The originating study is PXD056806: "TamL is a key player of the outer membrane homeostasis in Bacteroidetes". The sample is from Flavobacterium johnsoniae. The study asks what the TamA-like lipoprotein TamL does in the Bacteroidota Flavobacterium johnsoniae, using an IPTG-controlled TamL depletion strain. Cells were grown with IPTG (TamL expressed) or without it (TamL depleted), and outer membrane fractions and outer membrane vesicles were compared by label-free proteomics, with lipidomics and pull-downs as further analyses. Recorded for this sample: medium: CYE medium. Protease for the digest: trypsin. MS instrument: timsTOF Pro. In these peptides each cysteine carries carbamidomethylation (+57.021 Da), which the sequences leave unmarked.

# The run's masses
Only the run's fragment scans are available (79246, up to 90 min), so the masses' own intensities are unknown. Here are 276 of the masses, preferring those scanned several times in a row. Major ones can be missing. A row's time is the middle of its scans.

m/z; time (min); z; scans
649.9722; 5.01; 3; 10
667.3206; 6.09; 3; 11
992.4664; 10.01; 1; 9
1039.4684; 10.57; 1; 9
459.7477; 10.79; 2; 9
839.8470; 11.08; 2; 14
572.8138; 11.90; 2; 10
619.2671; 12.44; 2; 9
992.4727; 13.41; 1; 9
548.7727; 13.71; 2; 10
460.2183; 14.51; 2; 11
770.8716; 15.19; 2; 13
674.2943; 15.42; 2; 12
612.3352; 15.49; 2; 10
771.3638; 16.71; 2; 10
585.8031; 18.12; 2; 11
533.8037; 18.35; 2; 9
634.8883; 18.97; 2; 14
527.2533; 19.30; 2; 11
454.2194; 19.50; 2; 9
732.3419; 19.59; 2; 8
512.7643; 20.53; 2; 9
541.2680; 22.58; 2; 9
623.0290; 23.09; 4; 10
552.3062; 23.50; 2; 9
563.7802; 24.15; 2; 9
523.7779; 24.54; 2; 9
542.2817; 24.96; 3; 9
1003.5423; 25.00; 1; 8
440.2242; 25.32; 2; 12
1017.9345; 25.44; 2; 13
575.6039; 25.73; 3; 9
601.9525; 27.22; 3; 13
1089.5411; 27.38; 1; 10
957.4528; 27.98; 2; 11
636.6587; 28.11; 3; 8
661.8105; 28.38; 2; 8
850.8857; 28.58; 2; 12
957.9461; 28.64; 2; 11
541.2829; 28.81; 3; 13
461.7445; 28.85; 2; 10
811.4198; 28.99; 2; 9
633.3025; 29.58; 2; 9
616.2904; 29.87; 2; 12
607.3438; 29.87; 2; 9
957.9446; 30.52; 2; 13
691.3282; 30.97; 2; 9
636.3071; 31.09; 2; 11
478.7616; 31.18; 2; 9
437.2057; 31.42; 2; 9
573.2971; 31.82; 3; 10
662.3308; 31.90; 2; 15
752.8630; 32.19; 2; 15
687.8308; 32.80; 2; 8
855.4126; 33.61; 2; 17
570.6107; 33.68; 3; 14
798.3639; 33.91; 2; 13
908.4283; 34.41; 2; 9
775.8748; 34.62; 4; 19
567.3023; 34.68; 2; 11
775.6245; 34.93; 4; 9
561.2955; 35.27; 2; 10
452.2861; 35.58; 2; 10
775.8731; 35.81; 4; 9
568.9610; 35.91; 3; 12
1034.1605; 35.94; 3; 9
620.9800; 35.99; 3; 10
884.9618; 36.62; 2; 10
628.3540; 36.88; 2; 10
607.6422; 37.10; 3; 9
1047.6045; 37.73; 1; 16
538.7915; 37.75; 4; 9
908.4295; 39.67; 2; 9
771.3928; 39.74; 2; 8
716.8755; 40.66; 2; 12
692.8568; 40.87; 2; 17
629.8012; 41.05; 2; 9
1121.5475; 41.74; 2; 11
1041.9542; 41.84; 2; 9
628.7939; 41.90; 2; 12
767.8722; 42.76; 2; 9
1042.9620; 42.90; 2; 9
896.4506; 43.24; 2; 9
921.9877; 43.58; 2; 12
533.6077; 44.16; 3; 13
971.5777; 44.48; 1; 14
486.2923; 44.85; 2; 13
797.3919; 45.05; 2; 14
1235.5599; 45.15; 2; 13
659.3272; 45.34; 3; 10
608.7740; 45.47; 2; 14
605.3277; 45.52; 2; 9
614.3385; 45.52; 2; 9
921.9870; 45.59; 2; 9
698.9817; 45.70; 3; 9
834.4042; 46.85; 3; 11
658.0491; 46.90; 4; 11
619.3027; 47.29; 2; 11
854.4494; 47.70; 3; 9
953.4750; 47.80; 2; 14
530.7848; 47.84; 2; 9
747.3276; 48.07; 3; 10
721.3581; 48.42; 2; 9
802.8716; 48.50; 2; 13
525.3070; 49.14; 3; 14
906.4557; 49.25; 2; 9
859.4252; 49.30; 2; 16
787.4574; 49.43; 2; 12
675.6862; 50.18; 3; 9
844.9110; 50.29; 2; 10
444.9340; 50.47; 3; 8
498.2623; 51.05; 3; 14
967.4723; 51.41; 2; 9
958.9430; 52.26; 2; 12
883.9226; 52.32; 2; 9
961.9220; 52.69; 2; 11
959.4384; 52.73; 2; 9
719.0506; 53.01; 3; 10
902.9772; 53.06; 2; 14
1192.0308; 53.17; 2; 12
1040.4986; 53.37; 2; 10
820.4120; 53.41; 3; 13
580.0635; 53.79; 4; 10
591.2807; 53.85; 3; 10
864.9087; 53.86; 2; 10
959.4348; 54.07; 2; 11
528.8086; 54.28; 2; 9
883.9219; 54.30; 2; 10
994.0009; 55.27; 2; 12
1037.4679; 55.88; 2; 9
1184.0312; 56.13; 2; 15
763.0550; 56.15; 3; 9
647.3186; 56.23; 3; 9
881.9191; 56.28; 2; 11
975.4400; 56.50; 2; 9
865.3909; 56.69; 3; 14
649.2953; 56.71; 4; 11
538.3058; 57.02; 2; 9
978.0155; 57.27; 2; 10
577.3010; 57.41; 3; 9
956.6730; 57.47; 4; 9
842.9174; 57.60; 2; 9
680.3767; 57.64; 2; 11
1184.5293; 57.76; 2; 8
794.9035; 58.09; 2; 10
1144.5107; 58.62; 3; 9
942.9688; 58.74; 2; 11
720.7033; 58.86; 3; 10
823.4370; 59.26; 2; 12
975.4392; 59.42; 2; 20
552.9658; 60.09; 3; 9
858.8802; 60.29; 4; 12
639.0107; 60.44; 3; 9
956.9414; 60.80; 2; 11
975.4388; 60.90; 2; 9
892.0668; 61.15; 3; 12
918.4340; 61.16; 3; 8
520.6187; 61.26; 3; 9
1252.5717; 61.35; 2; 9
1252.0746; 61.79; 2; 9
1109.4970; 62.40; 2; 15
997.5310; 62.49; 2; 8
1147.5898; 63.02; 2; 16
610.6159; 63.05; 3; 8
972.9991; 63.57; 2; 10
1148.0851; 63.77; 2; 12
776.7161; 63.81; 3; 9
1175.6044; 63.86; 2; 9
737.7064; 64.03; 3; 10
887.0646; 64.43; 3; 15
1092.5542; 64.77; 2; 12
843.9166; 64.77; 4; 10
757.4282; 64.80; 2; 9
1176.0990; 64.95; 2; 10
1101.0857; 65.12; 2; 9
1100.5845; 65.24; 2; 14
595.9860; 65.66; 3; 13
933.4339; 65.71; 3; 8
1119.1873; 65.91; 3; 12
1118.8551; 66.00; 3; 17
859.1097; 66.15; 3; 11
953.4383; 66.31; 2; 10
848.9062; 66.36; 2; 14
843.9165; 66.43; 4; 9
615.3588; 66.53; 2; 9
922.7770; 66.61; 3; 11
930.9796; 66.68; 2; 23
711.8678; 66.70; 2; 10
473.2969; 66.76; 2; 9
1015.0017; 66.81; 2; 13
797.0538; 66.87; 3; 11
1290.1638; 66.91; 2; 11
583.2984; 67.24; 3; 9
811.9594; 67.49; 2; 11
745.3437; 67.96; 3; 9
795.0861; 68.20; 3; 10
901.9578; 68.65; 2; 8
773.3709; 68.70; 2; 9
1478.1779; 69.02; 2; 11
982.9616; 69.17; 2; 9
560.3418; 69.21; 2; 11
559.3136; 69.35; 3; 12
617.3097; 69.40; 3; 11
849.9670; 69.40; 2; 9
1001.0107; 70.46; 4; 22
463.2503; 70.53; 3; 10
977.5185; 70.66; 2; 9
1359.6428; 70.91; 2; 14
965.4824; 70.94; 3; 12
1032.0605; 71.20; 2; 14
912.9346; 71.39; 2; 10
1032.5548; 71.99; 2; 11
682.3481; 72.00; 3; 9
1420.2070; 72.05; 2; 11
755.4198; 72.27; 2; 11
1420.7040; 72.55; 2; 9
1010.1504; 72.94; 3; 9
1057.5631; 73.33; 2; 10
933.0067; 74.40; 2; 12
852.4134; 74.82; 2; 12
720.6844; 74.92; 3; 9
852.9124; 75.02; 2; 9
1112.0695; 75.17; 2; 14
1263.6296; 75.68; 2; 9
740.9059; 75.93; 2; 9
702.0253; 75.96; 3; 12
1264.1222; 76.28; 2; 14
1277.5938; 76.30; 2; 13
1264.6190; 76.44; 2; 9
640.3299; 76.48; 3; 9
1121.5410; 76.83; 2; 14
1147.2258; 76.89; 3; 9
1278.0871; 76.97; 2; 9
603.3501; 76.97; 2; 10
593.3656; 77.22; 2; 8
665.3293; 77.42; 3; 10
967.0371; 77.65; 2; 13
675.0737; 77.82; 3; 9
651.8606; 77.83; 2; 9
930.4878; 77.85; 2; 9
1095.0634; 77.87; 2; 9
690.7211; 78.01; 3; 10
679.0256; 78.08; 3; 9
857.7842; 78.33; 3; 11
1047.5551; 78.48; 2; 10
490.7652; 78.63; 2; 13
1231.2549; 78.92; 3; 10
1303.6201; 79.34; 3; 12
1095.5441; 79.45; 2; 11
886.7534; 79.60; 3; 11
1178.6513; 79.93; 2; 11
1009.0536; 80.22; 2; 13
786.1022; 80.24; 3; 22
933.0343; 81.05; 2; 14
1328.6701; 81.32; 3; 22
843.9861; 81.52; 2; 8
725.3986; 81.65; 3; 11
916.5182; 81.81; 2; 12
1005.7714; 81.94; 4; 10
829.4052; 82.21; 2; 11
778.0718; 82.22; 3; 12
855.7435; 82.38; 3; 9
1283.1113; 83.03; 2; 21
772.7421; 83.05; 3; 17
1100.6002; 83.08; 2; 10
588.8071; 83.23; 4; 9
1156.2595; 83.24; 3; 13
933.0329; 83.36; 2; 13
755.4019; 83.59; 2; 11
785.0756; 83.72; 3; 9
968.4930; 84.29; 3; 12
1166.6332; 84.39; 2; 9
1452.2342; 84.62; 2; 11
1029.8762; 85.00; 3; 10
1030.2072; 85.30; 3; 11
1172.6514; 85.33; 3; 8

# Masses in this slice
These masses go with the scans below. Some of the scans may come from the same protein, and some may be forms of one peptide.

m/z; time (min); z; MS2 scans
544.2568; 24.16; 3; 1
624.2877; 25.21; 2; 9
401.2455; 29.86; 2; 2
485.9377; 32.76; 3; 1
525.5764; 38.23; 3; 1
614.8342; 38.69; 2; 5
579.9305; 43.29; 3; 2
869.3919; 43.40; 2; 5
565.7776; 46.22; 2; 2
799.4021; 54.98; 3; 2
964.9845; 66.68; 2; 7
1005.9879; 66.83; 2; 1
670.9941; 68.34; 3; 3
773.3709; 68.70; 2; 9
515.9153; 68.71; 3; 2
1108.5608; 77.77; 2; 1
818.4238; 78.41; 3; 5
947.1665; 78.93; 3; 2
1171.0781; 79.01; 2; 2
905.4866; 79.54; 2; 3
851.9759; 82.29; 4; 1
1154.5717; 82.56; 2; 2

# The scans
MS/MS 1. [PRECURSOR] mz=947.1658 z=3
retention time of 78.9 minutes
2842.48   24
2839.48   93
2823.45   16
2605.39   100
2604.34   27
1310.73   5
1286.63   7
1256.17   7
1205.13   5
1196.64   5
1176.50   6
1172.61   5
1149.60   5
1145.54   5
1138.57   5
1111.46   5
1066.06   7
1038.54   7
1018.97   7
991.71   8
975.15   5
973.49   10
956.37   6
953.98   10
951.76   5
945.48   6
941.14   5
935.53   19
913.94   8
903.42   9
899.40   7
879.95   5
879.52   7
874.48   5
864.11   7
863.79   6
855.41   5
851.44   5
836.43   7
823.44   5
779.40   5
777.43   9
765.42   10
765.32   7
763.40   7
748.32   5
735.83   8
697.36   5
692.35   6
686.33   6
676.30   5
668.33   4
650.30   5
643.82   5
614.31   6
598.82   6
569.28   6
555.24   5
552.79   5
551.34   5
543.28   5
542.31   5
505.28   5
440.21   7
Top hit: YAPVNEDIKAANPFLNFGINTYVIR
Certainty: strong, 90%
Protein: Starch-binding associating with outer membrane (SAMN05444388_101373, A0A1M5GES7)
Explained peaks:
2842.48   24 ?
2839.48   93 parent
2823.45   16 ?
2605.39   100 y(23)
2604.34   27 ?
1310.73   5 ?
1286.63   7 b(12)
1256.17   7 ?
1205.13   5 y(21)++
1196.64   5 y(10)
1176.50   6 ?
1172.61   5 b(11)
1149.60   5 ?
1145.54   5 ?
1138.57   5 ?
1111.46   5 ?
1066.06   7 ?
1038.54   7 ?
1018.97   7 ?
991.71   8 ?
975.15   5 ?
973.49   10 ?
956.37   6 ?
953.98   10 ?
951.76   5 ?
945.48   6 ?
941.14   5 ?
935.53   19 y(8)
913.94   8 ?
903.42   9 ?
899.40   7 ?
879.95   5 ?
879.52   7 ?
874.48   5 ?
864.11   7 ?
863.79   6 ?
855.41   5 ?
851.44   5 ?
836.43   7 ?
823.44   5 ?
779.40   5 ?
777.43   9 y(13)++
765.42   10 y(6)
765.32   7 ?
763.40   7 ?
748.32   5 ?
735.83   8 ?
697.36   5 ?
692.35   6 b(13)++
686.33   6 ?
676.30   5 ?
668.33   4 ?
650.30   5 ?
643.82   5 b(12)++
614.31   6 ?
598.82   6 y(10)++
569.28   6 ?
555.24   5 int. PVNED
552.79   5 ?
551.34   5 ?
543.28   5 ?
542.31   5 ?
505.28   5 ?
440.21   7 int. PVNE

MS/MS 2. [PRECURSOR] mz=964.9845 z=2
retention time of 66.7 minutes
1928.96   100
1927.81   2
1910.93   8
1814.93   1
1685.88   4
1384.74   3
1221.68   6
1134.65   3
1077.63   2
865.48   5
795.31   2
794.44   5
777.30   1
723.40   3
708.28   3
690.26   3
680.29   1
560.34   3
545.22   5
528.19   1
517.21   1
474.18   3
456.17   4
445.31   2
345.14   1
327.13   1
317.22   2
Top hit: NETEAYSGLVAAYDKLGK
Certainty: very strong, 99%
Protein: Starch-binding associating with outer membrane (SAMN05444388_101373, A0A1M5GES7)
Explained peaks:
1928.96   100 parent
1927.81   2 ?
1910.93   8 ?
1814.93   1 y(17)
1685.88   4 y(16)
1384.74   3 y(13)
1221.68   6 y(12)
1134.65   3 y(11)
1077.63   2 y(10)
865.48   5 y(8)
795.31   2 b(7)
794.44   5 y(7)
777.30   1 b(7)-H2O
723.40   3 y(6)
708.28   3 b(6)
690.26   3 b(6)-H2O
680.29   1 a(6)
560.34   3 y(5)
545.22   5 b(5)
528.19   1 b(5)-NH3
517.21   1 ?
474.18   3 b(4)
456.17   4 b(4)-H2O
445.31   2 y(4)
345.14   1 b(3)
327.13   1 b(3)-H2O
317.22   2 y(3)

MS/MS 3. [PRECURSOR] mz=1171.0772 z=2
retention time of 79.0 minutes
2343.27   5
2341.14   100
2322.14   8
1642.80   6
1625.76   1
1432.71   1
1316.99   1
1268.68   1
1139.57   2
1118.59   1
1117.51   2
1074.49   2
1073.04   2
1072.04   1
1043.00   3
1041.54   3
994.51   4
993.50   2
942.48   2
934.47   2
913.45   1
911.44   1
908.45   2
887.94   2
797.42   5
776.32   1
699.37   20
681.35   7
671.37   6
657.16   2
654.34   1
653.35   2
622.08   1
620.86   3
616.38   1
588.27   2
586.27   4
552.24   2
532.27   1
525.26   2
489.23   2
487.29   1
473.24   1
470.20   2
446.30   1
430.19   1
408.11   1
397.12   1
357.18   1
Top hit: EAGVTAGLPDYINGWGFM[Oxidation]VVTK
Certainty: strong, 90%
Protein: Starch-binding associating with outer membrane (SAMN05444388_101373, A0A1M5GES7)
Explained peaks:
2343.27   5 ?
2341.14   100 parent
2322.14   8 ?
1642.80   6 y(14)
1625.76   1 y(14)-NH3
1432.71   1 ?
1316.99   1 ?
1268.68   1 ?
1139.57   2 ?
1118.59   1 ?
1117.51   2 ?
1074.49   2 b(11)
1073.04   2 ?
1072.04   1 ?
1043.00   3 ?
1041.54   3 ?
994.51   4 ?
993.50   2 ?
942.48   2 y(17)++
934.47   2 ?
913.45   1 ?
911.44   1 b(10)
908.45   2 ?
887.94   2 ?
797.42   5 y(7)
776.32   1 ?
699.37   20 b(8)
681.35   7 b(8)-H2O
671.37   6 ?
657.16   2 ?
654.34   1 ?
653.35   2 ?
622.08   1 ?
620.86   3 ?
616.38   1 ?
588.27   2 ?
586.27   4 b(7)
552.24   2 ?
532.27   1 ?
525.26   2 ?
489.23   2 ?
487.29   1 ?
473.24   1 ?
470.20   2 ?
446.30   1 y(4)
430.19   1 ?
408.11   1 ?
397.12   1 ?
357.18   1 b(4)

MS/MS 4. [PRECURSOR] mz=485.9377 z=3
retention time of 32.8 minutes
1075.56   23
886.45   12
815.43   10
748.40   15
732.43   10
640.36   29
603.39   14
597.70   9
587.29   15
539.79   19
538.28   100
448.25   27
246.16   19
Top hit: LPGIPMDETKKAR
Certainty: strong, 90%
Protein: Starch-binding associating with outer membrane (SAMN05444388_101373, A0A1M5GES7)
Explained peaks:
1075.56   23 y(9)
886.45   12 ?
815.43   10 ?
748.40   15 ?
732.43   10 y(6)
640.36   29 ?
603.39   14 y(5)
597.70   9 ?
587.29   15 ?
539.79   19 ?
538.28   100 y(9)++
448.25   27 ?
246.16   19 y(2)

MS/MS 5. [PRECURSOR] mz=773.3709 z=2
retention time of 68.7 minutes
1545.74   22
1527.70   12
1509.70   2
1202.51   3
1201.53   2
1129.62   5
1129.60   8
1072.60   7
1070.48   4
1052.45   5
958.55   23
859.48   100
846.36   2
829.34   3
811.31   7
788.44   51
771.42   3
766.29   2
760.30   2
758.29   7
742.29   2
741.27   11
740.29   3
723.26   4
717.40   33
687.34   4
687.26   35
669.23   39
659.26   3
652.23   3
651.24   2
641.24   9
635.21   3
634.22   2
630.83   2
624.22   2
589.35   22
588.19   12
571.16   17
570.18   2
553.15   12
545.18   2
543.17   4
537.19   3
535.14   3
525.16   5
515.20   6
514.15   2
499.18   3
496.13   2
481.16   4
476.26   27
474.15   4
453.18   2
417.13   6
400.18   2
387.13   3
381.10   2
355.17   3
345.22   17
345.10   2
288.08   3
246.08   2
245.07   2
Top hit: GDDEGNVAAQLMGIR
Certainty: very strong, 99%
Protein: Starch-binding associating with outer membrane (SAMN05444388_101373, A0A1M5GES7)
Explained peaks:
1545.74   22 parent
1527.70   12 ?
1509.70   2 ?
1202.51   3 ?
1201.53   2 b(12)
1129.62   5 y(11)
1129.60   8 ?
1072.60   7 y(10)
1070.48   4 b(11)
1052.45   5 b(11)-H2O
958.55   23 y(9)
859.48   100 y(8)
846.36   2 ?
829.34   3 b(9)
811.31   7 b(9)-H2O
788.44   51 y(7)
771.42   3 y(7)-NH3
766.29   2 ?
760.30   2 ?
758.29   7 b(8)
742.29   2 ?
741.27   11 b(8)-NH3
740.29   3 b(8)-H2O
723.26   4 ?
717.40   33 y(6)
687.34   4 y(13)++
687.26   35 b(7)
669.23   39 ?
659.26   3 a(7)
652.23   3 ?
651.24   2 ?
641.24   9 ?
635.21   3 ?
634.22   2 ?
630.83   2 ?
624.22   2 ?
589.35   22 y(5)
588.19   12 b(6)
571.16   17 b(6)-NH3
570.18   2 b(6)-H2O
553.15   12 ?
545.18   2 ?
543.17   4 ?
537.19   3 ?
535.14   3 ?
525.16   5 ?
515.20   6 ?
514.15   2 ?
499.18   3 ?
496.13   2 ?
481.16   4 ?
476.26   27 y(4)
474.15   4 b(5)
453.18   2 ?
417.13   6 b(4)
400.18   2 int. EGNV
387.13   3 ?
381.10   2 ?
355.17   3 ?
345.22   17 y(3)
345.10   2 ?
288.08   3 b(3)
246.08   2 ?
245.07   2 ?

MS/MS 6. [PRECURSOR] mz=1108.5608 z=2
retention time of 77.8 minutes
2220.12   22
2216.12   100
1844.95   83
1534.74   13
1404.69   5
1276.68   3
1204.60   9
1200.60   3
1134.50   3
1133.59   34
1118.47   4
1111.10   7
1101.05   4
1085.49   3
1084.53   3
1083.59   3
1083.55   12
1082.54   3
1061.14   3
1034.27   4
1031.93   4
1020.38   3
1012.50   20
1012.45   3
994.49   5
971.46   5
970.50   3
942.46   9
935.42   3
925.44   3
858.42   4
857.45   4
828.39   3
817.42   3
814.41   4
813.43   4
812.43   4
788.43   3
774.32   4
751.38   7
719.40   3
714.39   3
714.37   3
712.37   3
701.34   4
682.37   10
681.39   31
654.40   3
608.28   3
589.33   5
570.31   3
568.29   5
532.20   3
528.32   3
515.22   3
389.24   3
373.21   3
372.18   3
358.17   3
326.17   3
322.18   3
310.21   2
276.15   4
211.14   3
Top hit: EEIPLVMQ[Deamidated]AAPADVYAQIEK
Certainty: moderate, 75%
Competing matches: other, very weak, 25%
Protein: Starch-binding associating with outer membrane (SAMN05444388_101373, A0A1M5GES7), if the peptide is right
Explained peaks:
2220.12   22 ?
2216.12   100 parent
1844.95   83 y(17)
1534.74   13 ?
1404.69   5 y(13)
1276.68   3 ?
1204.60   9 y(11)
1200.60   3 ?
1134.50   3 ?
1133.59   34 y(10)
1118.47   4 ?
1111.10   7 ?
1101.05   4 ?
1085.49   3 ?
1084.53   3 ?
1083.59   3 ?
1083.55   12 b(10)
1082.54   3 ?
1061.14   3 ?
1034.27   4 ?
1031.93   4 ?
1020.38   3 ?
1012.50   20 b(9)
1012.45   3 ?
994.49   5 b(9)-H2O
971.46   5 ?
970.50   3 y(18)-H2O++
942.46   9 ?
935.42   3 ?
925.44   3 ?
858.42   4 ?
857.45   4 ?
828.39   3 ?
817.42   3 ?
814.41   4 ?
813.43   4 ?
812.43   4 b(7)
788.43   3 ?
774.32   4 ?
751.38   7 y(6)
719.40   3 ?
714.39   3 ?
714.37   3 ?
712.37   3 ?
701.34   4 ?
682.37   10 ?
681.39   31 b(6)
654.40   3 ?
608.28   3 ?
589.33   5 ?
570.31   3 ?
568.29   5 ?
532.20   3 ?
528.32   3 ?
515.22   3 ?
389.24   3 y(3)
373.21   3 ?
372.18   3 b(3)
358.17   3 ?
326.17   3 ?
322.18   3 ?
310.21   2 int. PLV
276.15   4 y(2)
211.14   3 ?

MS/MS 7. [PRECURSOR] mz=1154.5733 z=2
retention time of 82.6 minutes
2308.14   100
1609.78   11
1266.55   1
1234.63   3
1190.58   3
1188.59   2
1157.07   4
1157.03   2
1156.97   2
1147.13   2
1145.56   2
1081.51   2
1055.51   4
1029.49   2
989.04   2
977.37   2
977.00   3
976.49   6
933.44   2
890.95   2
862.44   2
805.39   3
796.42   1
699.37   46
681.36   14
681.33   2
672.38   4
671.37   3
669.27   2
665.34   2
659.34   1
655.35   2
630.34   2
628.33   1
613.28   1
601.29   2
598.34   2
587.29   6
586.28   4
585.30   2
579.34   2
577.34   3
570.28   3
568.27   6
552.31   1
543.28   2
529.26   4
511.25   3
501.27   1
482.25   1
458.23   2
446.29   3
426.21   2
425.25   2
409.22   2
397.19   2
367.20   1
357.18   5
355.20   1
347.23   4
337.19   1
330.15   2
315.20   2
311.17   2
Top hit: EAGVTAGLPDYIN[Ammonia-loss]GWGFMVVTK
Certainty: very weak, 35%
Competing matches: other, moderate, 65%
Protein: Starch-binding associating with outer membrane (SAMN05444388_101373, A0A1M5GES7), if the peptide is right
Explained peaks:
2308.14   100 parent
1609.78   11 y(14)
1266.55   1 ?
1234.63   3 y(11)
1190.58   3 ?
1188.59   2 ?
1157.07   4 ?
1157.03   2 ?
1156.97   2 ?
1147.13   2 ?
1145.56   2 parent-H2O++
1081.51   2 ?
1055.51   4 ?
1029.49   2 ?
989.04   2 ?
977.37   2 ?
977.00   3 ?
976.49   6 y(18)++
933.44   2 ?
890.95   2 ?
862.44   2 ?
805.39   3 y(14)++
796.42   1 b(9)
699.37   46 b(8)
681.36   14 b(8)-H2O
681.33   2 ?
672.38   4 ?
671.37   3 ?
669.27   2 ?
665.34   2 ?
659.34   1 ?
655.35   2 ?
630.34   2 ?
628.33   1 ?
613.28   1 ?
601.29   2 ?
598.34   2 ?
587.29   6 ?
586.28   4 b(7)
585.30   2 ?
579.34   2 ?
577.34   3 y(5)
570.28   3 ?
568.27   6 b(7)-H2O
552.31   1 ?
543.28   2 ?
529.26   4 b(6)
511.25   3 b(6)-H2O
501.27   1 a(6)
482.25   1 ?
458.23   2 b(5)
446.29   3 y(4)
426.21   2 ?
425.25   2 ?
409.22   2 ?
397.19   2 ?
367.20   1 ?
357.18   5 b(4)
355.20   1 ?
347.23   4 y(3)
337.19   1 ?
330.15   2 ?
315.20   2 ?
311.17   2 ?

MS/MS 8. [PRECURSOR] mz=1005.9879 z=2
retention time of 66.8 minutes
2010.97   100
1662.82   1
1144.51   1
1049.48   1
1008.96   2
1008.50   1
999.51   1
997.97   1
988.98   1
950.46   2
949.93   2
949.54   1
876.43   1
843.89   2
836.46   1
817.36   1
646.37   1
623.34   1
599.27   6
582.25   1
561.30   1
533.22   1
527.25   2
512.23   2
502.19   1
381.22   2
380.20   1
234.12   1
Top hit: LHEFNSESILEISYSDK
Certainty: strong, 90%
Protein: Starch-binding associating with outer membrane (SAMN05444388_101373, A0A1M5GES7)
Explained peaks:
2010.97   100 parent
1662.82   1 b(14)
1144.51   1 ?
1049.48   1 ?
1008.96   2 ?
1008.50   1 ?
999.51   1 ?
997.97   1 ?
988.98   1 ?
950.46   2 ?
949.93   2 ?
949.54   1 ?
876.43   1 ?
843.89   2 ?
836.46   1 ?
817.36   1 ?
646.37   1 ?
623.34   1 ?
599.27   6 y(5)
582.25   1 y(5)-NH3
561.30   1 ?
533.22   1 ?
527.25   2 b(4)
512.23   2 y(4)
502.19   1 ?
381.22   2 ?
380.20   1 b(3)
234.12   1 ?

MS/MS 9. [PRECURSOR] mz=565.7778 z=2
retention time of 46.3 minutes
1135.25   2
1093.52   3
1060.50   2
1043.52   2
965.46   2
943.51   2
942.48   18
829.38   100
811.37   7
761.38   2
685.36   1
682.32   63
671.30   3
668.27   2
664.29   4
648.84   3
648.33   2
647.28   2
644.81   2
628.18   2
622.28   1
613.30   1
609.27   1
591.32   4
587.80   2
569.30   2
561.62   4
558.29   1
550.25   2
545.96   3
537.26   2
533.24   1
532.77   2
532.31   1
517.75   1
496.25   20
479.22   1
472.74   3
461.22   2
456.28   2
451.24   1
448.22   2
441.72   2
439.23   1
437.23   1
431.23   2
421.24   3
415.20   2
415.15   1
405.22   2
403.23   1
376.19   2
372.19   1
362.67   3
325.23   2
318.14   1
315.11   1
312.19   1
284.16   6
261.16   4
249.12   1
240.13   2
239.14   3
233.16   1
Top hit: STIFDAGTYR
Certainty: very strong, 99%
Protein: Starch-binding associating with outer membrane (SAMN05444388_101373, A0A1M5GES7)
Explained peaks:
1135.25   2 ?
1093.52   3 ?
1060.50   2 ?
1043.52   2 y(9)
965.46   2 ?
943.51   2 ?
942.48   18 y(8)
829.38   100 y(7)
811.37   7 y(7)-H2O
761.38   2 ?
685.36   1 ?
682.32   63 y(6)
671.30   3 ?
668.27   2 ?
664.29   4 ?
648.84   3 ?
648.33   2 ?
647.28   2 ?
644.81   2 ?
628.18   2 ?
622.28   1 ?
613.30   1 ?
609.27   1 ?
591.32   4 ?
587.80   2 ?
569.30   2 ?
561.62   4 ?
558.29   1 ?
550.25   2 ?
545.96   3 ?
537.26   2 ?
533.24   1 ?
532.77   2 ?
532.31   1 ?
517.75   1 ?
496.25   20 y(4)
479.22   1 y(4)-NH3
472.74   3 ?
461.22   2 ?
456.28   2 ?
451.24   1 ?
448.22   2 ?
441.72   2 ?
439.23   1 y(3)
437.23   1 ?
431.23   2 b(4)-H2O
421.24   3 ?
415.20   2 y(7)++
415.15   1 ?
405.22   2 ?
403.23   1 ?
376.19   2 ?
372.19   1 ?
362.67   3 ?
325.23   2 ?
318.14   1 ?
315.11   1 ?
312.19   1 ?
284.16   6 b(3)-H2O
261.16   4 int. IF
249.12   1 ?
240.13   2 ?
239.14   3 ?
233.16   1 int. IF-CO

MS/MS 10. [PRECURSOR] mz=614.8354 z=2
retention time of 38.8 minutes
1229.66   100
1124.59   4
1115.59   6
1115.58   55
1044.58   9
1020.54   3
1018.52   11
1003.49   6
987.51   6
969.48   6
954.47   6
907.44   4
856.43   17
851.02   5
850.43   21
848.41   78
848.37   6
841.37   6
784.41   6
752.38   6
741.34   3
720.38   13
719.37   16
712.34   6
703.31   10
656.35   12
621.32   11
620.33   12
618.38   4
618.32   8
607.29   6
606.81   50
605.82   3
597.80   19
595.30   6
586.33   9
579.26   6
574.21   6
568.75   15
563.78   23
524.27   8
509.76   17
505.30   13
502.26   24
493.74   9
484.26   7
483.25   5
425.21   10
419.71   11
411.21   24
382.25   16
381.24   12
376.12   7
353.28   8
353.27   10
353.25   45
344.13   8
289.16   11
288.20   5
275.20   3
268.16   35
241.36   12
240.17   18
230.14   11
Top hit: LPGIPMDETKK
Certainty: very strong, 99%
Protein: Starch-binding associating with outer membrane (SAMN05444388_101373, A0A1M5GES7)
Explained peaks:
1229.66   100 ?
1124.59   4 ?
1115.59   6 ?
1115.58   55 y(10)
1044.58   9 ?
1020.54   3 ?
1018.52   11 y(9)
1003.49   6 ?
987.51   6 ?
969.48   6 ?
954.47   6 b(9)
907.44   4 ?
856.43   17 ?
851.02   5 ?
850.43   21 ?
848.41   78 y(7)
848.37   6 ?
841.37   6 ?
784.41   6 ?
752.38   6 ?
741.34   3 ?
720.38   13 ?
719.37   16 ?
712.34   6 ?
703.31   10 ?
656.35   12 ?
621.32   11 ?
620.33   12 y(5)
618.38   4 ?
618.32   8 ?
607.29   6 ?
606.81   50 ?
605.82   3 ?
597.80   19 ?
595.30   6 ?
586.33   9 ?
579.26   6 ?
574.21   6 ?
568.75   15 ?
563.78   23 ?
524.27   8 ?
509.76   17 y(9)++
505.30   13 y(4)
502.26   24 ?
493.74   9 ?
484.26   7 ?
483.25   5 ?
425.21   10 ?
419.71   11 ?
411.21   24 ?
382.25   16 ?
381.24   12 ?
376.12   7 int. MDE
353.28   8 ?
353.27   10 ?
353.25   45 ?
344.13   8 int. PMD
289.16   11 ?
288.20   5 ?
275.20   3 ?
268.16   35 b(3)
241.36   12 ?
240.17   18 a(3)
230.14   11 ?

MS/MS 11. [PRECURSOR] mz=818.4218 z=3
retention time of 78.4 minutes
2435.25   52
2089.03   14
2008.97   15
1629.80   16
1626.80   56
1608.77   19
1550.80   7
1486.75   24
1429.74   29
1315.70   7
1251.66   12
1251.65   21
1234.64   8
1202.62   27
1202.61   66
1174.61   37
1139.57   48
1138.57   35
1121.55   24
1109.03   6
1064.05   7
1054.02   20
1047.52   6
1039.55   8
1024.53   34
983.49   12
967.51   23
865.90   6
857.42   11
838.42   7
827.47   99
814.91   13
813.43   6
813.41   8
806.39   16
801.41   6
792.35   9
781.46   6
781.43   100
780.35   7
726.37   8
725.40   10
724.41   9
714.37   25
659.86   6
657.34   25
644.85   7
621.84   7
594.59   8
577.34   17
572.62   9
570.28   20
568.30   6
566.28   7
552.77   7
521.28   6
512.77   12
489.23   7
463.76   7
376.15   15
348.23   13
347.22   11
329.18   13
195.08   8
Top hit: KEAGVTAGLPDYINGWGFMVVTK
Certainty: very strong, 99%
Protein: Starch-binding associating with outer membrane (SAMN05444388_101373, A0A1M5GES7)
Explained peaks:
2435.25   52 ?
2089.03   14 b(20)-H2O
2008.97   15 ?
1629.80   16 ?
1626.80   56 y(14)
1608.77   19 y(14)-H2O
1550.80   7 ?
1486.75   24 b(15)
1429.74   29 b(14)
1315.70   7 b(13)
1251.66   12 ?
1251.65   21 y(11)
1234.64   8 y(11)-NH3
1202.62   27 ?
1202.61   66 b(12)
1174.61   37 a(12)
1139.57   48 y(10) 13C
1138.57   35 y(10)
1121.55   24 y(10)-NH3
1109.03   6 ?
1064.05   7 ?
1054.02   20 b(20)++
1047.52   6 ?
1039.55   8 b(11)
1024.53   34 y(9)
983.49   12 ?
967.51   23 y(8)
865.90   6 ?
857.42   11 ?
838.42   7 ?
827.47   99 b(9)
814.91   13 ?
813.43   6 ?
813.41   8 ?
806.39   16 ?
801.41   6 ?
792.35   9 ?
781.46   6 ?
781.43   100 y(7)
780.35   7 ?
726.37   8 ?
725.40   10 ?
724.41   9 y(6)
714.37   25 b(8)
659.86   6 ?
657.34   25 b(7)
644.85   7 ?
621.84   7 ?
594.59   8 ?
577.34   17 y(5)
572.62   9 ?
570.28   20 ?
568.30   6 b(6)-H2O
566.28   7 ?
552.77   7 ?
521.28   6 ?
512.77   12 y(9)++
489.23   7 ?
463.76   7 ?
376.15   15 int. PDY
348.23   13 ?
347.22   11 y(3)
329.18   13 b(3)
195.08   8 ?

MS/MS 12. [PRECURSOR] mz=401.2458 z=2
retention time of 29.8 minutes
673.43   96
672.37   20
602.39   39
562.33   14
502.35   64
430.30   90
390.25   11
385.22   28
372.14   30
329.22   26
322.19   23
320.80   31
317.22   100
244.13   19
Top hit: GAATALLGK
Certainty: very strong, 99%
Protein: Starch-binding associating with outer membrane (SAMN05444388_101373, A0A1M5GES7)
Explained peaks:
673.43   96 y(7)
672.37   20 ?
602.39   39 y(6)
562.33   14 ?
502.35   64 ?
430.30   90 y(4)
390.25   11 ?
385.22   28 ?
372.14   30 ?
329.22   26 ?
322.19   23 ?
320.80   31 ?
317.22   100 y(3)
244.13   19 int. AAT

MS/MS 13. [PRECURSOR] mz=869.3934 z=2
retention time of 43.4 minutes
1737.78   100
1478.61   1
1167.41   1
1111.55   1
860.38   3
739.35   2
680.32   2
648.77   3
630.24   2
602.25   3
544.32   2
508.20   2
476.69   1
Top hit: YTDSYNETGYHFIK
Certainty: weak, 60%
Competing matches: other, weak, 40%
Protein: Starch-binding associating with outer membrane (SAMN05444388_101373, A0A1M5GES7), if the peptide is right
Explained peaks:
1737.78   100 parent
1478.61   1 b(12)
1167.41   1 ?
1111.55   1 ?
860.38   3 parent-H2O++
739.35   2 ?
680.32   2 ?
648.77   3 ?
630.24   2 b(5)
602.25   3 ?
544.32   2 y(4)
508.20   2 ?
476.69   1 ?

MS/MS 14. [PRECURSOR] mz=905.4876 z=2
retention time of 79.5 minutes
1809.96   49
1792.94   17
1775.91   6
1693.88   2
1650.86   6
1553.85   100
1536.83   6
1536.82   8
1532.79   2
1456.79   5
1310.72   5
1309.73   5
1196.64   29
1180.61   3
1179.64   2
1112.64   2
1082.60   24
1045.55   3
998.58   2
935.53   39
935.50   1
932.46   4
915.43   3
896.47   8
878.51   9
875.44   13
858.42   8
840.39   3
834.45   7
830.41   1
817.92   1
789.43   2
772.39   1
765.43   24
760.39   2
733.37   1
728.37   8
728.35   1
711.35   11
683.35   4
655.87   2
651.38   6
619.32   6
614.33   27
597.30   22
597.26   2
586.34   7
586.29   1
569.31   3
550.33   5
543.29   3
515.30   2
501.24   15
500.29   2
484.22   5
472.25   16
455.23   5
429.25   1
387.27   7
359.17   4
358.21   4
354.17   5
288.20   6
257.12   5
Relative to scan 1, the neutral mass is about 1029.51 Da lighter. Shared peaks include scan 1's y(6), y(8) and y(10). Shifted by that mass: scan 1's b(12) to 257.12 (b(3) here).
Top hit: AANPFLNFGINTYVIR
Certainty: very strong, 99%
Protein: Starch-binding associating with outer membrane (SAMN05444388_101373, A0A1M5GES7)
Explained peaks:
1809.96   49 parent
1792.94   17 ?
1775.91   6 ?
1693.88   2 ?
1650.86   6 y(14)-NH3
1553.85   100 y(13)
1536.83   6 ?
1536.82   8 y(13)-NH3
1532.79   2 ?
1456.79   5 y(12)
1310.72   5 ?
1309.73   5 y(11)
1196.64   29 y(10)
1180.61   3 ?
1179.64   2 ?
1112.64   2 ?
1082.60   24 y(9)
1045.55   3 b(10)
998.58   2 ?
935.53   39 y(8)
935.50   1 ?
932.46   4 b(9)
915.43   3 b(9)-NH3
896.47   8 parent-H2O++
878.51   9 y(7)
875.44   13 b(8)
858.42   8 b(8)-NH3
840.39   3 ?
834.45   7 y(14)++
830.41   1 ?
817.92   1 ?
789.43   2 ?
772.39   1 ?
765.43   24 y(6)
760.39   2 ?
733.37   1 ?
728.37   8 b(7)
728.35   1 ?
711.35   11 b(7)-NH3
683.35   4 ?
655.87   2 ?
651.38   6 y(5)
619.32   6 ?
614.33   27 b(6)
597.30   22 b(6)-NH3
597.26   2 ?
586.34   7 a(6)
586.29   1 ?
569.31   3 ?
550.33   5 y(4)
543.29   3 ?
515.30   2 ?
501.24   15 b(5)
500.29   2 ?
484.22   5 b(5)-NH3
472.25   16 ?
455.23   5 ?
429.25   1 ?
387.27   7 y(3)
359.17   4 int. NPF
358.21   4 int. PFL
354.17   5 b(4)
288.20   6 y(2)
257.12   5 b(3)

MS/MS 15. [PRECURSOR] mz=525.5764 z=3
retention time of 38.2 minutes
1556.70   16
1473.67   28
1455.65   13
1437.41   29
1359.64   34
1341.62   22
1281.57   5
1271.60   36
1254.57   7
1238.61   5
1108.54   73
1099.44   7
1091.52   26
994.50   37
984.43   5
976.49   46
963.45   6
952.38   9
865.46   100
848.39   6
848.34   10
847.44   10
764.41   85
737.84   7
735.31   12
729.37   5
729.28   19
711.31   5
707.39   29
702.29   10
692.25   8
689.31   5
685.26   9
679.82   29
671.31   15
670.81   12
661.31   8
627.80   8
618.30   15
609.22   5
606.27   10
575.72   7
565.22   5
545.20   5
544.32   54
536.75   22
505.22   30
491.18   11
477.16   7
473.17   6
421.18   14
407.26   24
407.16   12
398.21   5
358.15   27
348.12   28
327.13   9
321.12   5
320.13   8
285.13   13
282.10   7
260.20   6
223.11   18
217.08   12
Top hit: TDSYNETGYHFIK
Certainty: very strong, 99%
Protein: Starch-binding associating with outer membrane (SAMN05444388_101373, A0A1M5GES7)
Explained peaks:
1556.70   16 ?
1473.67   28 y(12)
1455.65   13 y(12)-H2O
1437.41   29 ?
1359.64   34 ?
1341.62   22 y(11)-NH3
1281.57   5 ?
1271.60   36 y(10)
1254.57   7 y(10)-NH3
1238.61   5 ?
1108.54   73 y(9)
1099.44   7 ?
1091.52   26 y(9)-NH3
994.50   37 y(8)
984.43   5 ?
976.49   46 y(8)-H2O
963.45   6 ?
952.38   9 ?
865.46   100 y(7)
848.39   6 ?
848.34   10 ?
847.44   10 y(7)-H2O
764.41   85 y(6)
737.84   7 ?
735.31   12 ?
729.37   5 ?
729.28   19 ?
711.31   5 ?
707.39   29 y(5)
702.29   10 ?
692.25   8 b(6)-H2O
689.31   5 ?
685.26   9 ?
679.82   29 y(11)++
671.31   15 y(11)-NH3++
670.81   12 y(11)-H2O++
661.31   8 ?
627.80   8 y(10)-NH3++
618.30   15 ?
609.22   5 ?
606.27   10 ?
575.72   7 b(10)-H2O++
565.22   5 ?
545.20   5 ?
544.32   54 y(4)
536.75   22 ?
505.22   30 int. GYHF
491.18   11 ?
477.16   7 ?
473.17   6 ?
421.18   14 ?
407.26   24 y(3)
407.16   12 int. YNE
398.21   5 ?
358.15   27 ?
348.12   28 ?
327.13   9 ?
321.12   5 ?
320.13   8 ?
285.13   13 int. HF
282.10   7 ?
260.20   6 y(2)
223.11   18 ?
217.08   12 b(2)

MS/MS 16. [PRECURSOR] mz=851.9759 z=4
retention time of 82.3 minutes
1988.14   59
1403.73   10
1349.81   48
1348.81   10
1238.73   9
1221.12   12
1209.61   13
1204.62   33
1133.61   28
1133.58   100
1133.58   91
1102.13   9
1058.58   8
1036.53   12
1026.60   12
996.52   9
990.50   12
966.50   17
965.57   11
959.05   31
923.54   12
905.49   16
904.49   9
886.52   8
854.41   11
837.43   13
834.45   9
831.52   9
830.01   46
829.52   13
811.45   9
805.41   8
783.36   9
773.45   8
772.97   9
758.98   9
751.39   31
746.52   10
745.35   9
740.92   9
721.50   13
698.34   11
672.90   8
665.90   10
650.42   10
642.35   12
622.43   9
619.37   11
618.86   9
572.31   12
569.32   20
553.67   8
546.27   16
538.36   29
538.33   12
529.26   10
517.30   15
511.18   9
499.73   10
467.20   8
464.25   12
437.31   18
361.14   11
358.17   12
Top hit: NVPLILTPLTKEEIPLVMQAAPADVYAQIEK
Certainty: strong, 90%
Protein: Starch-binding associating with outer membrane (SAMN05444388_101373, A0A1M5GES7)
Explained peaks:
1988.14   59 ?
1403.73   10 y(13)
1349.81   48 ?
1348.81   10 ?
1238.73   9 ?
1221.12   12 ?
1209.61   13 ?
1204.62   33 y(11)
1133.61   28 ?
1133.58   100 y(10)
1133.58   91 ?
1102.13   9 ?
1058.58   8 ?
1036.53   12 y(9)
1026.60   12 ?
996.52   9 ?
990.50   12 ?
966.50   17 ?
965.57   11 ?
959.05   31 ?
923.54   12 ?
905.49   16 ?
904.49   9 ?
886.52   8 b(16)++
854.41   11 ?
837.43   13 ?
834.45   9 ?
831.52   9 ?
830.01   46 ?
829.52   13 ?
811.45   9 ?
805.41   8 ?
783.36   9 ?
773.45   8 ?
772.97   9 ?
758.98   9 ?
751.39   31 y(6)
746.52   10 ?
745.35   9 ?
740.92   9 ?
721.50   13 ?
698.34   11 ?
672.90   8 ?
665.90   10 ?
650.42   10 b(6)
642.35   12 ?
622.43   9 a(6)
619.37   11 ?
618.86   9 ?
572.31   12 ?
569.32   20 ?
553.67   8 ?
546.27   16 ?
538.36   29 ?
538.33   12 ?
529.26   10 ?
517.30   15 y(4)
511.18   9 ?
499.73   10 ?
467.20   8 ?
464.25   12 ?
437.31   18 int. PLIL
361.14   11 ?
358.17   12 ?

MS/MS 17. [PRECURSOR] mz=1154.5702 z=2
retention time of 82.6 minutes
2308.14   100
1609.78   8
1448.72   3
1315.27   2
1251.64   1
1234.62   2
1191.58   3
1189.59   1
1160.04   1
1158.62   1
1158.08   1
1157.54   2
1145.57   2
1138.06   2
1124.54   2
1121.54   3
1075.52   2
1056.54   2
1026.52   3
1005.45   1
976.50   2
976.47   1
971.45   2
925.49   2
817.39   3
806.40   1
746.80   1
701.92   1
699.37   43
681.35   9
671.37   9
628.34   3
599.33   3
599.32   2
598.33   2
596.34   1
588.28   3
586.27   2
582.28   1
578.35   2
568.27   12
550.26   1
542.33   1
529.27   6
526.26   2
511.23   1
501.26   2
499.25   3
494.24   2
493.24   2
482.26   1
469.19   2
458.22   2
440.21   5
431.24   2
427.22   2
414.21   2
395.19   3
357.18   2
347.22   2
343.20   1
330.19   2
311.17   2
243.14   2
Top hit: no confident match

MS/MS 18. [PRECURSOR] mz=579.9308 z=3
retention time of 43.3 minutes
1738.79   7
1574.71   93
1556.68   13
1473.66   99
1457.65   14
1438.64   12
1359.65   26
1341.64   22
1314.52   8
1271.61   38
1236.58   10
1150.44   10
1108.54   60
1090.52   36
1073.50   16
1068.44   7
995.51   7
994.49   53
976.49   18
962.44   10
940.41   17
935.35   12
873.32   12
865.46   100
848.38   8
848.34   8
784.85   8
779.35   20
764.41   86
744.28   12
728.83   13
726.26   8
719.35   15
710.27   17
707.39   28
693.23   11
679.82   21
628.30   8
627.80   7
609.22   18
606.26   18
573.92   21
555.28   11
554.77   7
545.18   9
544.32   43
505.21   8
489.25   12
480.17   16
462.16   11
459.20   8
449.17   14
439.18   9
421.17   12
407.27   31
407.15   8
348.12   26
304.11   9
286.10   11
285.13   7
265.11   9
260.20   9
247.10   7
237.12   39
Relative to scan 15, the neutral mass is about 163.06 Da heavier. Recurring here: scan 15's y(5), y(6), y(7), y(8), y(9), y(10), y(11)++ and y(12).
Top hit: YTDSYNETGYHFIK
Certainty: very strong, 99%
Protein: Starch-binding associating with outer membrane (SAMN05444388_101373, A0A1M5GES7)
Explained peaks:
1738.79   7 ?
1574.71   93 y(13)
1556.68   13 y(13)-H2O
1473.66   99 y(12)
1457.65   14 ?
1438.64   12 ?
1359.65   26 ?
1341.64   22 ?
1314.52   8 ?
1271.61   38 y(10)
1236.58   10 ?
1150.44   10 ?
1108.54   60 y(9)
1090.52   36 y(9)-H2O
1073.50   16 ?
1068.44   7 ?
995.51   7 ?
994.49   53 y(8)
976.49   18 y(8)-H2O
962.44   10 ?
940.41   17 ?
935.35   12 ?
873.32   12 b(7)
865.46   100 y(7)
848.38   8 ?
848.34   8 ?
784.85   8 ?
779.35   20 y(13)-NH3++
764.41   86 y(6)
744.28   12 b(6)
728.83   13 y(12)-NH3++
726.26   8 b(6)-H2O
719.35   15 ?
710.27   17 ?
707.39   28 y(5)
693.23   11 ?
679.82   21 y(11)++
628.30   8 ?
627.80   7 y(10)-NH3++
609.22   18 ?
606.26   18 ?
573.92   21 parent-H2O+++
555.28   11 ?
554.77   7 y(9)++
545.18   9 ?
544.32   43 y(4)
505.21   8 ?
489.25   12 y(8)-NH3++
480.17   16 int. DSYN
462.16   11 ?
459.20   8 int. TGYH
449.17   14 b(4)-H2O
439.18   9 ?
421.17   12 ?
407.27   31 y(3)
407.15   8 ?
348.12   26 ?
304.11   9 int. TDS
286.10   11 int. TDS-H2O
285.13   7 int. HF
265.11   9 b(2)
260.20   9 y(2)
247.10   7 b(2)-H2O
237.12   39 a(2)

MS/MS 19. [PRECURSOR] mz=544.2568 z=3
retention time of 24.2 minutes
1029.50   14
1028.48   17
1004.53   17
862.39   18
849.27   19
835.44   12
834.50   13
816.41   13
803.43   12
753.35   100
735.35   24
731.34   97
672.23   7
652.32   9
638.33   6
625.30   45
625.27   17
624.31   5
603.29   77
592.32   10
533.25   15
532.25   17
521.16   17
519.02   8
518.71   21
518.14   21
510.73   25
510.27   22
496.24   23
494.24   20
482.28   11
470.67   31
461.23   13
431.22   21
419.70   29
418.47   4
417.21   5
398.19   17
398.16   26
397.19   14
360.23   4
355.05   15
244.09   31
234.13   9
Top hit: NETEAYSGLVAAYDK
Certainty: weak, 60%
Competing matches: other, weak, 40%
Protein: Starch-binding associating with outer membrane (SAMN05444388_101373, A0A1M5GES7), if the peptide is right
Explained peaks:
1029.50   14 ?
1028.48   17 ?
1004.53   17 ?
862.39   18 ?
849.27   19 ?
835.44   12 ?
834.50   13 ?
816.41   13 ?
803.43   12 ?
753.35   100 ?
735.35   24 ?
731.34   97 ?
672.23   7 ?
652.32   9 ?
638.33   6 ?
625.30   45 ?
625.27   17 ?
624.31   5 ?
603.29   77 ?
592.32   10 ?
533.25   15 ?
532.25   17 ?
521.16   17 ?
519.02   8 ?
518.71   21 ?
518.14   21 ?
510.73   25 ?
510.27   22 ?
496.24   23 y(4)
494.24   20 ?
482.28   11 ?
470.67   31 ?
461.23   13 ?
431.22   21 ?
419.70   29 ?
418.47   4 ?
417.21   5 ?
398.19   17 ?
398.16   26 ?
397.19   14 ?
360.23   4 ?
355.05   15 ?
244.09   31 b(2)
234.13   9 ?

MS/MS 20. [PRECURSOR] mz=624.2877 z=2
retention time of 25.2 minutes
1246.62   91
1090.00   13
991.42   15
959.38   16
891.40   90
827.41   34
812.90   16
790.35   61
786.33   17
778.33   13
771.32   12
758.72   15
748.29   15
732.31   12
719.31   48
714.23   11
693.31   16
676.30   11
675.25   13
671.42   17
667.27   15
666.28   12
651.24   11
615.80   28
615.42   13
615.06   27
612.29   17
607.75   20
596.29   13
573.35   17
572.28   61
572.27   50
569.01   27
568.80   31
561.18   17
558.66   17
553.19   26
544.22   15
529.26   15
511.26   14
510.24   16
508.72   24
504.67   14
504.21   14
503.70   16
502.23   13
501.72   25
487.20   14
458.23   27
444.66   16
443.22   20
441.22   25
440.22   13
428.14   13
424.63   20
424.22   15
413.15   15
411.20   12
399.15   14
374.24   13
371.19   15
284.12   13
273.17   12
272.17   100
Top hit: DLQTAM[Oxidation]QGDPR
Certainty: very strong, 99%
Protein: Starch-binding associating with outer membrane (SAMN05444388_101373, A0A1M5GES7)
Explained peaks:
1246.62   91 ?
1090.00   13 ?
991.42   15 ?
959.38   16 b(9)-NH3
891.40   90 y(8)
827.41   34 ?
812.90   16 ?
790.35   61 y(7)
786.33   17 ?
778.33   13 ?
771.32   12 ?
758.72   15 ?
748.29   15 ?
732.31   12 ?
719.31   48 y(6)
714.23   11 ?
693.31   16 ?
676.30   11 b(6)
675.25   13 ?
671.42   17 ?
667.27   15 ?
666.28   12 ?
651.24   11 ?
615.80   28 ?
615.42   13 ?
615.06   27 ?
612.29   17 ?
607.75   20 ?
596.29   13 ?
573.35   17 ?
572.28   61 y(5)
572.27   50 ?
569.01   27 ?
568.80   31 ?
561.18   17 ?
558.66   17 ?
553.19   26 ?
544.22   15 ?
529.26   15 b(5)
511.26   14 b(5)-H2O
510.24   16 y(9)++
508.72   24 ?
504.67   14 ?
504.21   14 ?
503.70   16 ?
502.23   13 ?
501.72   25 y(9)-NH3++
487.20   14 ?
458.23   27 b(4)
444.66   16 ?
443.22   20 ?
441.22   25 ?
440.22   13 b(4)-H2O
428.14   13 ?
424.63   20 ?
424.22   15 ?
413.15   15 ?
411.20   12 ?
399.15   14 ?
374.24   13 ?
371.19   15 ?
284.12   13 ?
273.17   12 ?
272.17   100 y(2)

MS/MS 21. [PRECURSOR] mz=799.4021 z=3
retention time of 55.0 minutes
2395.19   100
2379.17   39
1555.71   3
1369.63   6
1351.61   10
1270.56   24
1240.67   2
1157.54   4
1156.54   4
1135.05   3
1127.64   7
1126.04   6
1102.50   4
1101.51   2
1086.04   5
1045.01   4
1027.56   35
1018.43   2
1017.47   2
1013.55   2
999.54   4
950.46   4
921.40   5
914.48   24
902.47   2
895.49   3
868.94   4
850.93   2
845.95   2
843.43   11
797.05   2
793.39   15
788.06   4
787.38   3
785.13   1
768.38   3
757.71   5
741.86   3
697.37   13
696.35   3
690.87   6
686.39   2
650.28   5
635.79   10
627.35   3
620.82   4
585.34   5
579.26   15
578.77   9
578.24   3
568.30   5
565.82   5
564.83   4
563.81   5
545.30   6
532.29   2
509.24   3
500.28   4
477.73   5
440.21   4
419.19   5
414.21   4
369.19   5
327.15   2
Top hit: KPEAAAQFALVNGT[Dehydrated]PGGTSSYGYK
Certainty: very weak, 20%
Competing matches: KPEAAAQFALVNGTPGGT[Dehydrated]SSYGYK, very weak, 5%; other, moderate, 75%
The site of the modification is ambiguous.
Protein: Starch-binding associating with outer membrane (SAMN05444388_101373, A0A1M5GES7), if the peptide is right
Explained peaks, assuming the first:
2395.19   100 ?
2379.17   39 ?
1555.71   3 ?
1369.63   6 y(14)
1351.61   10 y(14)-H2O
1270.56   24 y(13)
1240.67   2 b(12)
1157.54   4 y(12) 13C
1156.54   4 y(12)
1135.05   3 ?
1127.64   7 ?
1126.04   6 y(23)-NH3++
1102.50   4 ?
1101.51   2 ?
1086.04   5 y(22)++
1045.01   4 ?
1027.56   35 b(10)
1018.43   2 ?
1017.47   2 ?
1013.55   2 ?
999.54   4 ?
950.46   4 y(19)++
921.40   5 ?
914.48   24 b(9)
902.47   2 ?
895.49   3 ?
868.94   4 ?
850.93   2 y(17)++
845.95   2 ?
843.43   11 b(8)
797.05   2 ?
793.39   15 parent-H2O+++
788.06   4 ?
787.38   3 y(7)-H2O
785.13   1 ?
768.38   3 y(16)-H2O++
757.71   5 ?
741.86   3 y(15)++
697.37   13 ?
696.35   3 ?
690.87   6 b(14)++
686.39   2 ?
650.28   5 ?
635.79   10 y(13)++
627.35   3 ?
620.82   4 ?
585.34   5 ?
579.26   15 ?
578.77   9 y(12)++
578.24   3 ?
568.30   5 b(6)
565.82   5 ?
564.83   4 ?
563.81   5 b(11)++
545.30   6 ?
532.29   2 ?
509.24   3 ?
500.28   4 ?
477.73   5 ?
440.21   4 ?
419.19   5 ?
414.21   4 ?
369.19   5 ?
327.15   2 ?

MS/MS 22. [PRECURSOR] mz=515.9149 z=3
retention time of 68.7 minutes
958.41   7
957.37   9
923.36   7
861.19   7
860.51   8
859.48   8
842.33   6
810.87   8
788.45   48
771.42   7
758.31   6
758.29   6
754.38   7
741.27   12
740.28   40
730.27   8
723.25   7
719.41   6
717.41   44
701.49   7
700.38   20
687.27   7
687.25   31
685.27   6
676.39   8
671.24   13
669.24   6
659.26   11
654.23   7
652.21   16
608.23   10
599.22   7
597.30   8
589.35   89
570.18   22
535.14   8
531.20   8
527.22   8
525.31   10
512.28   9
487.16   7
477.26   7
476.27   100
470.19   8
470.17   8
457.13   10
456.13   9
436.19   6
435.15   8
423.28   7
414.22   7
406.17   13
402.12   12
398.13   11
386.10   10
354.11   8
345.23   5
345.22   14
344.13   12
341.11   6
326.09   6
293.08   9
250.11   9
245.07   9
The same neutral mass as scan 5, in a different charge state and at about the same time. Recurring here: that scan's b(7), b(8), y(3), y(4), y(5), y(6), y(7) and y(8).
Top hit: GDDEGNVAAQLMGIR
Certainty: strong, 90%
Protein: Starch-binding associating with outer membrane (SAMN05444388_101373, A0A1M5GES7)
Explained peaks:
958.41   7 ?
957.37   9 ?
923.36   7 ?
861.19   7 ?
860.51   8 ?
859.48   8 y(8)
842.33   6 ?
810.87   8 ?
788.45   48 y(7)
771.42   7 y(7)-NH3
758.31   6 ?
758.29   6 b(8)
754.38   7 ?
741.27   12 b(8)-NH3
740.28   40 b(8)-H2O
730.27   8 ?
723.25   7 ?
719.41   6 ?
717.41   44 y(6)
701.49   7 ?
700.38   20 y(6)-NH3
687.27   7 ?
687.25   31 b(7)
685.27   6 ?
676.39   8 ?
671.24   13 ?
669.24   6 b(7)-H2O
659.26   11 ?
654.23   7 ?
652.21   16 ?
608.23   10 ?
599.22   7 ?
597.30   8 ?
589.35   89 y(5)
570.18   22 b(6)-H2O
535.14   8 ?
531.20   8 ?
527.22   8 ?
525.31   10 ?
512.28   9 ?
487.16   7 ?
477.26   7 ?
476.27   100 y(4)
470.19   8 ?
470.17   8 ?
457.13   10 ?
456.13   9 ?
436.19   6 ?
435.15   8 ?
423.28   7 ?
414.22   7 ?
406.17   13 ?
402.12   12 ?
398.13   11 ?
386.10   10 ?
354.11   8 ?
345.23   5 ?
345.22   14 y(3)
344.13   12 ?
341.11   6 ?
326.09   6 ?
293.08   9 ?
250.11   9 ?
245.07   9 ?

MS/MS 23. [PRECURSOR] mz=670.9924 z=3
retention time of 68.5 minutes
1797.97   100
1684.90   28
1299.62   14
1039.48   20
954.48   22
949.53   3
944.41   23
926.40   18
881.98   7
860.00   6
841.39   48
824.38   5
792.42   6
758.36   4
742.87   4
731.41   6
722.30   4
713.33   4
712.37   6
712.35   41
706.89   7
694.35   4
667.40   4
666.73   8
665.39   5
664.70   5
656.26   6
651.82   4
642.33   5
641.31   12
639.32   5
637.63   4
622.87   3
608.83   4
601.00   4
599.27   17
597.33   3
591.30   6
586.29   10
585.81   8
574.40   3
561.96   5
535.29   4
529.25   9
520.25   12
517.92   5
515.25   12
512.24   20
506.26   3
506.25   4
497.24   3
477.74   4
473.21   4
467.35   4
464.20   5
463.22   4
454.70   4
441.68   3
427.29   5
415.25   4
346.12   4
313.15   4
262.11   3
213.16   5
Top hit: LHEFNSESILEISYSDK
Certainty: very strong, 99%
Protein: Starch-binding associating with outer membrane (SAMN05444388_101373, A0A1M5GES7)
Explained peaks:
1797.97   100 ?
1684.90   28 ?
1299.62   14 b(11)
1039.48   20 b(9)-H2O
954.48   22 y(8)
949.53   3 ?
944.41   23 b(8)
926.40   18 b(8)-H2O
881.98   7 ?
860.00   6 ?
841.39   48 y(7)
824.38   5 y(7)-NH3
792.42   6 ?
758.36   4 ?
742.87   4 y(13)++
731.41   6 ?
722.30   4 ?
713.33   4 ?
712.37   6 ?
712.35   41 y(6)
706.89   7 ?
694.35   4 ?
667.40   4 ?
666.73   8 ?
665.39   5 ?
664.70   5 ?
656.26   6 ?
651.82   4 ?
642.33   5 y(11)++
641.31   12 b(5)
639.32   5 ?
637.63   4 ?
622.87   3 ?
608.83   4 ?
601.00   4 ?
599.27   17 y(5)
597.33   3 ?
591.30   6 ?
586.29   10 ?
585.81   8 ?
574.40   3 ?
561.96   5 ?
535.29   4 ?
529.25   9 b(9)++
520.25   12 b(9)-H2O++
517.92   5 ?
515.25   12 ?
512.24   20 y(4)
506.26   3 ?
506.25   4 ?
497.24   3 ?
477.74   4 y(8)++
473.21   4 ?
467.35   4 ?
464.20   5 b(8)-NH3++
463.22   4 ?
454.70   4 ?
441.68   3 ?
427.29   5 ?
415.25   4 ?
346.12   4 ?
313.15   4 ?
262.11   3 ?
213.16   5 ?

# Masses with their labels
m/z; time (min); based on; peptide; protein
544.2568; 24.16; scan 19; NETEAYSGLVAAYDK (uncertain); Starch-binding associating with outer membrane (A0A1M5GES7), if the peptide is right
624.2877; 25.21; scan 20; DLQTAM[Oxidation]QGDPR; Starch-binding associating with outer membrane (A0A1M5GES7)
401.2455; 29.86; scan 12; GAATALLGK; Starch-binding associating with outer membrane (A0A1M5GES7)
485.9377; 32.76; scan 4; LPGIPMDETKKAR; Starch-binding associating with outer membrane (A0A1M5GES7)
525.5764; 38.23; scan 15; TDSYNETGYHFIK; Starch-binding associating with outer membrane (A0A1M5GES7)
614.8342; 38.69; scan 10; LPGIPMDETKK; Starch-binding associating with outer membrane (A0A1M5GES7)
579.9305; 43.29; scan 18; YTDSYNETGYHFIK; Starch-binding associating with outer membrane (A0A1M5GES7)
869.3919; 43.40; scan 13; YTDSYNETGYHFIK (uncertain); Starch-binding associating with outer membrane (A0A1M5GES7), if the peptide is right
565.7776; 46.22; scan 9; STIFDAGTYR; Starch-binding associating with outer membrane (A0A1M5GES7)
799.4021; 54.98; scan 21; KPEAAAQFALVNGT[Dehydrated]PGGTSSYGYK (only a guess); Starch-binding associating with outer membrane (A0A1M5GES7), if the peptide is right
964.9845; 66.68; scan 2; NETEAYSGLVAAYDKLGK; Starch-binding associating with outer membrane (A0A1M5GES7)
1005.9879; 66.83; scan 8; LHEFNSESILEISYSDK; Starch-binding associating with outer membrane (A0A1M5GES7)
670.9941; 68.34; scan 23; LHEFNSESILEISYSDK; Starch-binding associating with outer membrane (A0A1M5GES7)
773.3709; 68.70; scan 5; GDDEGNVAAQLMGIR; Starch-binding associating with outer membrane (A0A1M5GES7)
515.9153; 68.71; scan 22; GDDEGNVAAQLMGIR; Starch-binding associating with outer membrane (A0A1M5GES7)
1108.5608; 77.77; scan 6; EEIPLVMQ[Deamidated]AAPADVYAQIEK (uncertain); Starch-binding associating with outer membrane (A0A1M5GES7), if the peptide is right
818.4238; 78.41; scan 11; KEAGVTAGLPDYINGWGFMVVTK; Starch-binding associating with outer membrane (A0A1M5GES7)
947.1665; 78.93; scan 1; YAPVNEDIKAANPFLNFGINTYVIR; Starch-binding associating with outer membrane (A0A1M5GES7)
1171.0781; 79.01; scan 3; EAGVTAGLPDYINGWGFM[Oxidation]VVTK; Starch-binding associating with outer membrane (A0A1M5GES7)
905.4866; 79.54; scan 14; AANPFLNFGINTYVIR; Starch-binding associating with outer membrane (A0A1M5GES7)
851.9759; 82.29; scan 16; NVPLILTPLTKEEIPLVMQAAPADVYAQIEK; Starch-binding associating with outer membrane (A0A1M5GES7)
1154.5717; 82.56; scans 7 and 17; EAGVTAGLPDYIN[Ammonia-loss]GWGFMVVTK (only a guess); Starch-binding associating with outer membrane (A0A1M5GES7), if the peptide is right

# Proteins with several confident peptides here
- Scans 1, 2, 3, 4, 5, 8, 9, 10, 11, 12, 14, 15, 16, 18, 20, 22 and 23: 15 peptides of Starch-binding associating with outer membrane (SAMN05444388_101373, A0A1M5GES7). These scans cover residues 44-61, 129-141, 163-193, 217-225, 268-284, 295-309, 314-347, 350-359 and 372-410 of its 511 residues. Scans 6, 7, 13, 19 and 21 may belong here too.